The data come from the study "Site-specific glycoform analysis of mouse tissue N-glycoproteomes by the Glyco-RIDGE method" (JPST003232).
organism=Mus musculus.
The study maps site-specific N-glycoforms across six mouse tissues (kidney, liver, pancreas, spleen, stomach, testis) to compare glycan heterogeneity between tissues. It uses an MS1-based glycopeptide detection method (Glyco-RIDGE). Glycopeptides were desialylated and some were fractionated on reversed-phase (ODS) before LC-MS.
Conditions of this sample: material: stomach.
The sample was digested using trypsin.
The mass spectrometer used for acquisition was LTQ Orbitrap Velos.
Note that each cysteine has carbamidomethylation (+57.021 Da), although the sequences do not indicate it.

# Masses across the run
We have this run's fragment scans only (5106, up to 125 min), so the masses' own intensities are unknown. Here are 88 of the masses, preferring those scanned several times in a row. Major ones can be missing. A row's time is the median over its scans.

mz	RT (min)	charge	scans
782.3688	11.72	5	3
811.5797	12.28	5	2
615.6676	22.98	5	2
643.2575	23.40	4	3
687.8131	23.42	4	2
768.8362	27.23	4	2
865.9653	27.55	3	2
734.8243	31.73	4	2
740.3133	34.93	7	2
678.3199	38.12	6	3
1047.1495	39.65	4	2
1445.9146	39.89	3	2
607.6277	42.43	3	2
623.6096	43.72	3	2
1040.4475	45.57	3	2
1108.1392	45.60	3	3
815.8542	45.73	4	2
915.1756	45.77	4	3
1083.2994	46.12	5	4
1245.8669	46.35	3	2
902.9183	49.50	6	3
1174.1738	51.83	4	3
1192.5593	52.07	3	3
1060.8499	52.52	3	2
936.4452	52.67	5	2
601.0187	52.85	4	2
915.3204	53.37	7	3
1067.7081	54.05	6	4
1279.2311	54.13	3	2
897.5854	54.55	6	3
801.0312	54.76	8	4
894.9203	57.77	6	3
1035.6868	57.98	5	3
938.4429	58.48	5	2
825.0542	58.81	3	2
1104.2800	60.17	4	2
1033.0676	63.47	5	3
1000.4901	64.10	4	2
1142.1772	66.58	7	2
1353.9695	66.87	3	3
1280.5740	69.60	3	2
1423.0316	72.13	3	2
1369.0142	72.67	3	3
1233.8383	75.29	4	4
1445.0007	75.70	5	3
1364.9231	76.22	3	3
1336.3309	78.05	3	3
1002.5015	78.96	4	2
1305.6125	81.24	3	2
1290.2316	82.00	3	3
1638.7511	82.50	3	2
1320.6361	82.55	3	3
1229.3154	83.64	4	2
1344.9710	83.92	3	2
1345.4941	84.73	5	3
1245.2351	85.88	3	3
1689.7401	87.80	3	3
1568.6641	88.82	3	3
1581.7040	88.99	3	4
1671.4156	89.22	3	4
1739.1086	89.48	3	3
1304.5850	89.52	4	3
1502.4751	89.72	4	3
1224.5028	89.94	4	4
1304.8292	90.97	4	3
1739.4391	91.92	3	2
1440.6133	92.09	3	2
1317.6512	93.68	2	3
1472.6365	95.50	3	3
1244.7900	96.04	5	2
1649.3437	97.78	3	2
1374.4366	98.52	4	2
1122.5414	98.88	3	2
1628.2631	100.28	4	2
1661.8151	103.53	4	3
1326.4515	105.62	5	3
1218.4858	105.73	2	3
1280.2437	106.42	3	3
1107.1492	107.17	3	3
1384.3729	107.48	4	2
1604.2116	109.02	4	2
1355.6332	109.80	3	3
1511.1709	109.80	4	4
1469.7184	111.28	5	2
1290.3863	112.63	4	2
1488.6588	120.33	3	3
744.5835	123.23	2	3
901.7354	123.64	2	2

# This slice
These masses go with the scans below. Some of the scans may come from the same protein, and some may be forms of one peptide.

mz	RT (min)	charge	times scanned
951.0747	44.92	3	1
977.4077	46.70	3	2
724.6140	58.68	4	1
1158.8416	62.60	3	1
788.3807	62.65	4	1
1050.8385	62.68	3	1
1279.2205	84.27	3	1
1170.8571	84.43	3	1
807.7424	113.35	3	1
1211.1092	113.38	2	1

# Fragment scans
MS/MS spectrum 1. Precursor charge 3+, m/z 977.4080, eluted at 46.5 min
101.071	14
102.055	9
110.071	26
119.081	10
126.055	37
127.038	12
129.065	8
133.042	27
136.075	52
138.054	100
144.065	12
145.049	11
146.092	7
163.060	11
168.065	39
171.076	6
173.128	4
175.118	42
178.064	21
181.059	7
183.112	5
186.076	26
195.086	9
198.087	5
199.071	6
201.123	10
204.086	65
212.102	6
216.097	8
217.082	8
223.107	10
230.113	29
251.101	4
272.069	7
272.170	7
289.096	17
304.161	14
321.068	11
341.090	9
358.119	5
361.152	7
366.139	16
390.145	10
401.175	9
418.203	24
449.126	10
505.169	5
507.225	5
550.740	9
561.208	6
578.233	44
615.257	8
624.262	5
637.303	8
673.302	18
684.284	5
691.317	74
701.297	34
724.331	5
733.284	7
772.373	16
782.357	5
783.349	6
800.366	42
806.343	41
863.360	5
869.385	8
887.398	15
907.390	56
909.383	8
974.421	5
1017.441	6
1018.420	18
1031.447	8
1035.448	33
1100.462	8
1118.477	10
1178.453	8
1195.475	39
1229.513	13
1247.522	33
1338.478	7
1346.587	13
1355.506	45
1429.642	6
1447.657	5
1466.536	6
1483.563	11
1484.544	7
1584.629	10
Fragment assignments: 101.071 imm(Q); 102.055 imm(E); 110.071 imm(H); 133.042 imm(C(cam)); 136.075 imm(Y); 173.128 internal VT-CO; 175.118 y1; 183.112 internal VT-H2O; 195.086 internal GH; 198.087 internal SQ-H2O; 199.071 internal SE-H2O; 201.123 internal VT; 212.102 internal TQ-H2O; 216.097 internal SQ; 217.082 internal SE; 223.107 a2; 230.113 internal TQ; 251.101 b2; 289.096 internal QC; 304.161 y2; 321.068 internal CC; 361.152 b3-H2O; 390.145 internal TQC; 401.175 y3-NH3; 418.203 y3; 449.126 internal QCC; 505.169 internal CQTD; 507.225 b4; 550.740 b11-H2O 2+; 561.208 y4-NH3; 578.233 y4; 615.257 b12-H2O 2+; 624.262 b12 2+; 673.302 y5-H2O; 691.317 y5; 701.297 b6; 724.331 b14 2+; 733.284 y11-H2O 2+; 772.373 a7; 782.357 b7-H2O; 783.349 b7-NH3; 800.366 b7; 806.343 y6; 869.385 b8-H2O; 887.398 b8; 907.390 y7; 974.421 b9; 1017.441 y8-H2O; 1018.420 y8-NH3; 1031.447 b10; 1035.448 y8; 1100.462 b11-H2O; 1118.477 b11; 1178.453 y9-NH3; 1195.475 y9; 1229.513 b12-H2O; 1247.522 b12; 1338.478 y10-NH3; 1346.587 b13; 1355.506 y10; 1429.642 b14-H2O; 1466.536 y11-NH3; 1483.563 y11; 1584.629 y12
Top hit: YSQQGHVSSGSEVTQCCQTDLCNER [secure]
Source protein: Lymphocyte antigen 6D (Ly6d, P35459)

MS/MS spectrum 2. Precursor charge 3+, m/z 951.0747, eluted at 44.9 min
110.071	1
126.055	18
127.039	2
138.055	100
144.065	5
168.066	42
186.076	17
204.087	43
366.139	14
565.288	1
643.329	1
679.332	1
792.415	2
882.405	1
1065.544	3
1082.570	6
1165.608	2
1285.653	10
Fragment assignments: 110.071 imm(H); 138.055 HexNAc fragment; 144.065 HexNAc fragment; 168.066 HexNAc-2H2O; 186.076 HexNAc-H2O; 204.087 HexNAc; 366.139 HexHexNAc; 565.288 b4; 643.329 Y1 2+; 679.332 b5; 792.415 b6; 1082.570 Y0; 1285.653 Y1
Top hit: WQIHNISGK carrying about 1769 Da of N-glycan of unsettled composition [probable]
Source protein: Stabilin-1 (Stab1, Q8R4Y4)

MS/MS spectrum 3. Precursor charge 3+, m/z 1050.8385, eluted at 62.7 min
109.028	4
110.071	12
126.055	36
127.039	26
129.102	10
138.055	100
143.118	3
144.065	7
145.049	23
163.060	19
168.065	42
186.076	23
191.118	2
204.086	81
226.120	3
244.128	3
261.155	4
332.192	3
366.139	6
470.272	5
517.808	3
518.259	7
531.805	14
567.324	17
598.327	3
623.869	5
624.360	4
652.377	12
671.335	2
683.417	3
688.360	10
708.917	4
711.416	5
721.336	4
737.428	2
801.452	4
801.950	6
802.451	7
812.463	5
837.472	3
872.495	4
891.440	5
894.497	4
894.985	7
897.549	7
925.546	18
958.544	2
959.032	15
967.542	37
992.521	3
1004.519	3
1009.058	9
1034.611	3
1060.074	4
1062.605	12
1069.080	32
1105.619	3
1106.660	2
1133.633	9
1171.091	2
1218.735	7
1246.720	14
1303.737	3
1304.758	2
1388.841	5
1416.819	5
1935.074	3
Fragment assignments: 110.071 imm(H); 129.102 y1-H2O; 138.055 HexNAc fragment; 144.065 HexNAc fragment; 168.065 HexNAc-2H2O; 186.076 HexNAc-H2O; 204.086 HexNAc; 244.128 y2-NH3; 261.155 y2; 332.192 y3; 366.139 HexHexNAc; 470.272 b4; 518.259 y5; 531.805 b9 2+; 567.324 b10 2+; 598.327 b5; 623.869 b11 2+; 652.377 b12 2+; 671.335 y7-NH3; 683.417 a6; 688.360 y7; 708.917 b13 2+; 711.416 b6; 737.428 b14 2+; 801.452 y8; 801.950 b15 2+; 802.451 b15 2+ isotope; 812.463 b7; 837.472 b16 2+; 872.495 y9; 894.497 b17 2+; 897.549 a8; 925.546 b8; 967.542 Y0 2+; 992.521 y10-NH3; 1034.611 a9; 1062.605 b9; 1069.080 Y1 2+; 1133.633 b10; 1218.735 a11; 1246.720 b11; 1303.737 b12; 1388.841 a13; 1416.819 b13
Top hit: LRAEQITIHAIGIGEAN(HexNAc2Hex5)K [probable]
Source protein: Collagen alpha-5(VI) chain (Col6a5, A6H584)

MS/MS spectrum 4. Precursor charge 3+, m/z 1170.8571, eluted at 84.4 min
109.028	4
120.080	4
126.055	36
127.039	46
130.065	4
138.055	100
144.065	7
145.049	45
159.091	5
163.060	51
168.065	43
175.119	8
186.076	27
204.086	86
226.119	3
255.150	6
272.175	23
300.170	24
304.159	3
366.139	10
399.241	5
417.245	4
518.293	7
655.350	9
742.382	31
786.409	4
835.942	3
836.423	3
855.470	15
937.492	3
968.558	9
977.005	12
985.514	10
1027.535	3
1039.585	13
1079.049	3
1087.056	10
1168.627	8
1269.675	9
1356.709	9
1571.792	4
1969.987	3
Fragment assignments: 138.055 HexNAc fragment; 144.065 HexNAc fragment; 159.091 imm(W); 168.065 HexNAc-2H2O; 175.119 y1; 186.076 HexNAc-H2O; 204.086 HexNAc; 272.175 a2; 300.170 b2; 304.159 y2; 366.139 HexHexNAc; 399.241 b3; 417.245 y3; 518.293 y4; 655.350 y5; 742.382 y6; 786.409 y14 2+; 835.942 y15 2+; 855.470 y7; 968.558 y8; 985.514 Y0 2+; 1039.585 y9; 1087.056 Y1 2+; 1168.627 y10; 1269.675 y11; 1356.709 y12; 1571.792 y14
Top hit: WLVTN(HexNAc2Hex7)STEALISHTLER [probable]
Source protein: Proactivator polypeptide-like 1 (Psapl1, Q8C1C1)

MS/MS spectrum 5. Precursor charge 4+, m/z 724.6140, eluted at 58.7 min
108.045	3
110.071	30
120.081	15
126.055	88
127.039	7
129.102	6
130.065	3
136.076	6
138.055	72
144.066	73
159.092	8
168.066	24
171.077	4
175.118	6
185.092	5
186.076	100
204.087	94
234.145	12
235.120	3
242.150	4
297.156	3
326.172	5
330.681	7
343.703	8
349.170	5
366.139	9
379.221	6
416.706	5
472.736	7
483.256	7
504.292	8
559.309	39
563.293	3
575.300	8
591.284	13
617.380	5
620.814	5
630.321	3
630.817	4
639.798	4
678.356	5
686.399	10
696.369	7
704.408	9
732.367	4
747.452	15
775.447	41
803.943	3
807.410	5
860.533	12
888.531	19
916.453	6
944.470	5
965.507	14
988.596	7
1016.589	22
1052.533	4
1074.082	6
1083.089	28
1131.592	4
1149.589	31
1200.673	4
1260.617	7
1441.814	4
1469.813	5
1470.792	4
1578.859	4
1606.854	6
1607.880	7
Fragment assignments: 110.071 imm(H); 120.081 imm(F); 129.102 y1-H2O; 138.055 HexNAc fragment; 144.066 HexNAc fragment; 168.066 HexNAc-2H2O; 185.092 internal PS; 186.076 HexNAc-H2O; 204.087 HexNAc; 234.145 y2; 235.120 internal HP; 242.150 internal IQ; 326.172 internal PID; 343.703 b6-H2O 2+; 349.170 y3; 366.139 HexHexNAc; 379.221 b7-H2O 2+; 483.256 y9 2+; 504.292 b4; 559.309 y5; 575.300 y11 2+; 591.284 internal PSPTAH; 617.380 b5; 630.321 y12-H2O 2+; 630.817 y12-NH3 2+; 678.356 y6-H2O; 686.399 b6-H2O; 696.369 y6; 704.408 b6; 747.452 a7; 775.447 b7; 803.943 b15 2+; 860.533 a8; 888.531 b8; 965.507 y9; 988.596 a9; 1016.589 b9; 1052.533 y10; 1083.089 Y0 2+; 1149.589 y11; 1200.673 b11; 1260.617 y12-NH3; 1441.814 a14; 1469.813 b14
Top hit: RTFVLSAIQPSPTAHPIDSK, carrying O-linked sugar of composition HexNAc2Hex2 (+730.264 Da) at an undetermined site [probable]
Source protein: Inter-alpha-trypsin inhibitor heavy chain H1 (Itih1, Q61702)

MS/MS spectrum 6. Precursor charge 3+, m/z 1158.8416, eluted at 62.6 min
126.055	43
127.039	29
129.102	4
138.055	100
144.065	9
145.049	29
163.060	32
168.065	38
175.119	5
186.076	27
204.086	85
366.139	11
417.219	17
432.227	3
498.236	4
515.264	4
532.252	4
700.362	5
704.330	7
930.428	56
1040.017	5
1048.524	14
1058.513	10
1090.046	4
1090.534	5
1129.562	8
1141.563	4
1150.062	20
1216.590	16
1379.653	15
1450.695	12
Fragment assignments: 138.055 HexNAc fragment; 144.065 HexNAc fragment; 168.065 HexNAc-2H2O; 175.119 y1; 186.076 HexNAc-H2O; 204.086 HexNAc; 366.139 HexHexNAc; 417.219 y3; 432.227 b4; 515.264 b5-H2O; 532.252 y4; 700.362 b7-NH3; 704.330 y6; 930.428 y8; 1048.524 Y0 2+; 1058.513 y9; 1129.562 y10; 1150.062 Y1 2+; 1216.590 y11; 1379.653 y12; 1450.695 y13
Top hit: LGN(HexNAc2Hex6)FTLAYSAKPETADNQR [probable]
Source protein: Ecto-ADP-ribosyltransferase 3 (Art3, Q8R2G4)

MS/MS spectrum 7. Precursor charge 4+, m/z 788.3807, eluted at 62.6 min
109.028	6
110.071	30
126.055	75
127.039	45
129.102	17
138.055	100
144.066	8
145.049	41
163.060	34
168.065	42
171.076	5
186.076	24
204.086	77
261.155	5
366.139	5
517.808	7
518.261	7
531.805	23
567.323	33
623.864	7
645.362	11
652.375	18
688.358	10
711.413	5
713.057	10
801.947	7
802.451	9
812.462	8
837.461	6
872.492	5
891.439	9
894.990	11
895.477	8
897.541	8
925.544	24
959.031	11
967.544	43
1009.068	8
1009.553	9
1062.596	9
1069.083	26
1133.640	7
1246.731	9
Fragment assignments: 110.071 imm(H); 129.102 y1-H2O; 138.055 HexNAc fragment; 144.066 HexNAc fragment; 168.065 HexNAc-2H2O; 186.076 HexNAc-H2O; 204.086 HexNAc; 261.155 y2; 366.139 HexHexNAc; 518.261 y5; 531.805 b9 2+; 567.323 b10 2+; 623.864 b11 2+; 645.362 Y0 3+; 652.375 b12 2+; 688.358 y7; 711.413 b6; 713.057 Y1 3+; 801.947 b15 2+; 802.451 b15 2+ isotope; 812.462 b7; 837.461 b16 2+; 872.492 y9; 925.544 b8; 967.544 Y0 2+; 1009.553 y10; 1062.596 b9; 1069.083 Y1 2+; 1133.640 b10; 1246.731 b11
Top hit: LRAEQITIHAIGIGEAN(HexNAc2Hex5)K [probable]
Source protein: Collagen alpha-5(VI) chain (Col6a5, A6H584)

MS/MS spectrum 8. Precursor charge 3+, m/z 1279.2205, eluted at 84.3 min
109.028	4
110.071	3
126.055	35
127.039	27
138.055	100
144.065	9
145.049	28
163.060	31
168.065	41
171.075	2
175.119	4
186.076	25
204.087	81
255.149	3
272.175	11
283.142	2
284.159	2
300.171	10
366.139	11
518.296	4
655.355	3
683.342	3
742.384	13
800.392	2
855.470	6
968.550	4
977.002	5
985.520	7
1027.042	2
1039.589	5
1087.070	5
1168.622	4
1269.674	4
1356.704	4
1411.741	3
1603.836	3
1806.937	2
Fragment assignments: 110.071 imm(H); 138.055 HexNAc fragment; 144.065 HexNAc fragment; 168.065 HexNAc-2H2O; 175.119 y1; 186.076 HexNAc-H2O; 204.087 HexNAc; 272.175 a2; 300.171 b2; 366.139 HexHexNAc; 518.296 y4; 655.355 y5; 683.342 b6-H2O; 742.384 y6; 855.470 y7; 968.550 y8; 985.520 Y0 2+; 1039.589 y9; 1087.070 Y1 2+; 1168.622 y10; 1269.674 y11; 1356.704 y12
Top hit: WLVTN(HexNAc2Hex9)STEALISHTLER via the M+1 peak [probable]
Source protein: Proactivator polypeptide-like 1 (Psapl1, Q8C1C1)

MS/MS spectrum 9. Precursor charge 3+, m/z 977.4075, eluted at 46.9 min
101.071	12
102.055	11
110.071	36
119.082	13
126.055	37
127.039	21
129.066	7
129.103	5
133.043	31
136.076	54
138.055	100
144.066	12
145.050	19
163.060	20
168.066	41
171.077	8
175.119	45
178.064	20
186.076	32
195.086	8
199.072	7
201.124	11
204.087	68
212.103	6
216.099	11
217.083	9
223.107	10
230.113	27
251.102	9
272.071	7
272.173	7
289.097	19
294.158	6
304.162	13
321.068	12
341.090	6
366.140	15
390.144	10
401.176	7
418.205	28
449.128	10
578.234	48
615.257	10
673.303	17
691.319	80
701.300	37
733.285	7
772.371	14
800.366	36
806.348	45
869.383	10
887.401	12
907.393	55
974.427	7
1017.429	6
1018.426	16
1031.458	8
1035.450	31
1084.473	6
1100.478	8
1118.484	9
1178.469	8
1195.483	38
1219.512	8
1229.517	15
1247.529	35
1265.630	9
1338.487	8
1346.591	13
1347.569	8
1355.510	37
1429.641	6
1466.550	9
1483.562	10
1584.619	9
Same precursor as scan 1 and at about the same time. Shared peaks include scan 1's y5, y6, y7, y8, y9, y10, y11 and y12.
Fragment assignments: 101.071 imm(Q); 102.055 imm(E); 110.071 imm(H); 133.043 imm(C(cam)); 136.076 imm(Y); 175.119 y1; 195.086 internal GH; 199.072 internal SE-H2O; 201.124 internal VT; 212.103 internal TQ-H2O; 216.099 internal SQ; 217.083 internal SE; 223.107 a2; 230.113 internal TQ; 251.102 b2; 289.097 internal QC; 294.158 internal GHV; 304.162 y2; 321.068 internal CC; 390.144 internal TQC; 401.176 y3-NH3; 418.205 y3; 449.128 internal QCC; 578.234 y4; 615.257 b12-H2O 2+; 673.303 y5-H2O; 691.319 y5; 701.300 b6; 733.285 y11-H2O 2+; 772.371 a7; 800.366 b7; 806.348 y6; 869.383 b8-H2O; 887.401 b8; 907.393 y7; 974.427 b9; 1018.426 y8-NH3; 1031.458 b10; 1035.450 y8; 1100.478 b11-H2O; 1118.484 b11; 1178.469 y9-NH3; 1195.483 y9; 1229.517 b12-H2O; 1247.529 b12; 1338.487 y10-NH3; 1346.591 b13; 1355.510 y10; 1429.641 b14-H2O; 1466.550 y11-NH3; 1483.562 y11; 1584.619 y12
Top hit: YSQQGHVSSGSEVTQCCQTDLCNER [secure]
Source protein: Lymphocyte antigen 6D (Ly6d, P35459)

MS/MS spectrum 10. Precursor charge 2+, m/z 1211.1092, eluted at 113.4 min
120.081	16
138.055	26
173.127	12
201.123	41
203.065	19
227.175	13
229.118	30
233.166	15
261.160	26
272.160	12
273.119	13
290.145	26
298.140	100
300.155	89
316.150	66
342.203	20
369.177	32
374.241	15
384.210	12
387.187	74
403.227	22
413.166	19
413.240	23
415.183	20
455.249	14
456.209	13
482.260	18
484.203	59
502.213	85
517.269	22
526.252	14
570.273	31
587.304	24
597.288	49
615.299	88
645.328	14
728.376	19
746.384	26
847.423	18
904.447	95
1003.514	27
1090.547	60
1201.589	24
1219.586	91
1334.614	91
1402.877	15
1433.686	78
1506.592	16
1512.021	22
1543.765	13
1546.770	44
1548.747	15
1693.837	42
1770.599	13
Fragment assignments: 120.081 imm(F); 173.127 internal SL-CO; 201.123 internal SL; 203.065 b2; 227.175 internal LI; 229.118 internal DL; 233.166 internal IF-CO; 261.160 internal IF; 272.160 internal SLA; 273.119 y2-NH3; 290.145 y2; 298.140 b3-H2O; 300.155 internal LAD; 316.150 b3; 342.203 internal DLI; 369.177 b4-H2O; 374.241 internal LIF; 387.187 b4; 403.227 y3; 413.240 internal LADL; 484.203 b5-H2O; 502.213 b5; 517.269 y4; 587.304 a6; 597.288 b6-H2O; 615.299 b6; 645.328 y5; 728.376 b7; 746.384 y6; 847.423 y7; 904.447 y8; 1003.514 y9; 1090.547 y10; 1201.589 y11-H2O; 1219.586 y11; 1334.614 y12; 1433.686 y13; 1546.770 y14; 1693.837 y15
Top hit: DSLADLIFLVDESVGTTQNLRD [secure]
Source protein: Collagen alpha-5(VI) chain (Col6a5, A6H584)

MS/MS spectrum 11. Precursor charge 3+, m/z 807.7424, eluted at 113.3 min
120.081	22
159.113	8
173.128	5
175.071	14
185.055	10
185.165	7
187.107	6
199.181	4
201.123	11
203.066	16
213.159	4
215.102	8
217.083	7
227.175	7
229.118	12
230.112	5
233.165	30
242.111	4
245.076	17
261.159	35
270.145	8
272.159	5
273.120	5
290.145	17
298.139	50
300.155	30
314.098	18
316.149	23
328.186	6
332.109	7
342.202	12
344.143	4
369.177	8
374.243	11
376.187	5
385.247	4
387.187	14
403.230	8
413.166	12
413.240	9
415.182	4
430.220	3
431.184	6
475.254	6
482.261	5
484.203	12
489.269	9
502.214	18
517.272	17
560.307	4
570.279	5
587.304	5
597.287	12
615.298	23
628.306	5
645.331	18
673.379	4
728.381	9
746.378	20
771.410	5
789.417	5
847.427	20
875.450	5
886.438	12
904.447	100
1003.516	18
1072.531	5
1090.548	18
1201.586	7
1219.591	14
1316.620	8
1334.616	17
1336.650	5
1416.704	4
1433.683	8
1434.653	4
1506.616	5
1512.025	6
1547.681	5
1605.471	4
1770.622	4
Same neutral mass as scan 10, at another charge and at about the same time. The peaks in common include that scan's y6, y7, y8, y9, y10, y11, y12 and y13.
Fragment assignments: 120.081 imm(F); 159.113 internal SV-CO; 173.128 internal SL-CO; 175.071 a2; 185.055 b2-H2O; 185.165 internal LV-CO; 187.107 internal SV; 199.181 internal LI-CO; 201.123 internal SL; 203.066 b2; 213.159 internal LV; 215.102 internal VD; 217.083 internal ES; 227.175 internal LI; 229.118 internal DL; 230.112 internal TQ; 233.165 internal IF-CO; 245.076 internal DE; 261.159 internal IF; 272.159 internal SLA; 273.120 y2-NH3; 290.145 y2; 298.139 b3-H2O; 300.155 internal LAD; 314.098 internal DES-H2O; 316.149 b3; 328.186 internal LVD; 332.109 internal DES; 342.202 internal DLI; 344.143 internal VDE; 369.177 b4-H2O; 374.243 internal LIF; 387.187 b4; 403.230 y3; 413.240 internal LADL; 475.254 internal FLVD; 484.203 b5-H2O; 489.269 internal DLIF; 502.214 b5; 517.272 y4; 587.304 a6; 597.287 b6-H2O; 615.298 b6; 628.306 y5-NH3; 645.331 y5; 728.381 b7; 746.378 y6; 847.427 y7; 875.450 b8; 886.438 y8-H2O; 904.447 y8; 1003.516 y9; 1072.531 y10-H2O; 1090.548 y10; 1201.586 y11-H2O; 1219.591 y11; 1334.616 y12; 1433.683 y13
Top hit: DSLADLIFLVDESVGTTQNLRD [secure]
Source protein: Collagen alpha-5(VI) chain (Col6a5, A6H584)

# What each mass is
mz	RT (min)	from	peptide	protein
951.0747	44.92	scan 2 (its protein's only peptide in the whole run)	WQIHNISGK plus an N-glycan near 1769 Da; its composition is open	Stab1 (rests on one peptide)
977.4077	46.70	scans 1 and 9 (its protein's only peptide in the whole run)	YSQQGHVSSGSEVTQCCQTDLCNER	Ly6d (rests on one peptide)
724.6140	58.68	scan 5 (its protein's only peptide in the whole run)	RTFVLSAIQPSPTAHPIDSK plus O-linked sugar of composition HexNAc2Hex2 (+730.264 Da), site not determined	Itih1 (rests on one peptide)
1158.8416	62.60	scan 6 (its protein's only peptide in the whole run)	LGN(HexNAc2Hex6)FTLAYSAKPETADNQR	Art3 (rests on one peptide)
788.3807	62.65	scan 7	LRAEQITIHAIGIGEAN(HexNAc2Hex5)K	Col6a5
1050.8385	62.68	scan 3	LRAEQITIHAIGIGEAN(HexNAc2Hex5)K	Col6a5
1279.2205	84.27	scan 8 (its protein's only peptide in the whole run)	WLVTN(HexNAc2Hex9)STEALISHTLER via the M+1 peak	Psapl1 (rests on one peptide)
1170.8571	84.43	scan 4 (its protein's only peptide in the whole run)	WLVTN(HexNAc2Hex7)STEALISHTLER	Psapl1 (rests on one peptide)
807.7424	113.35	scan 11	DSLADLIFLVDESVGTTQNLRD	Col6a5
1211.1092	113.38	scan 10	DSLADLIFLVDESVGTTQNLRD	Col6a5

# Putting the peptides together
- Scans 3, 7, 10 and 11: 2 peptides of Collagen alpha-5(VI) chain (Col6a5, A6H584). These scans cover residues 264-285 and 598-615 of its 2640 residues.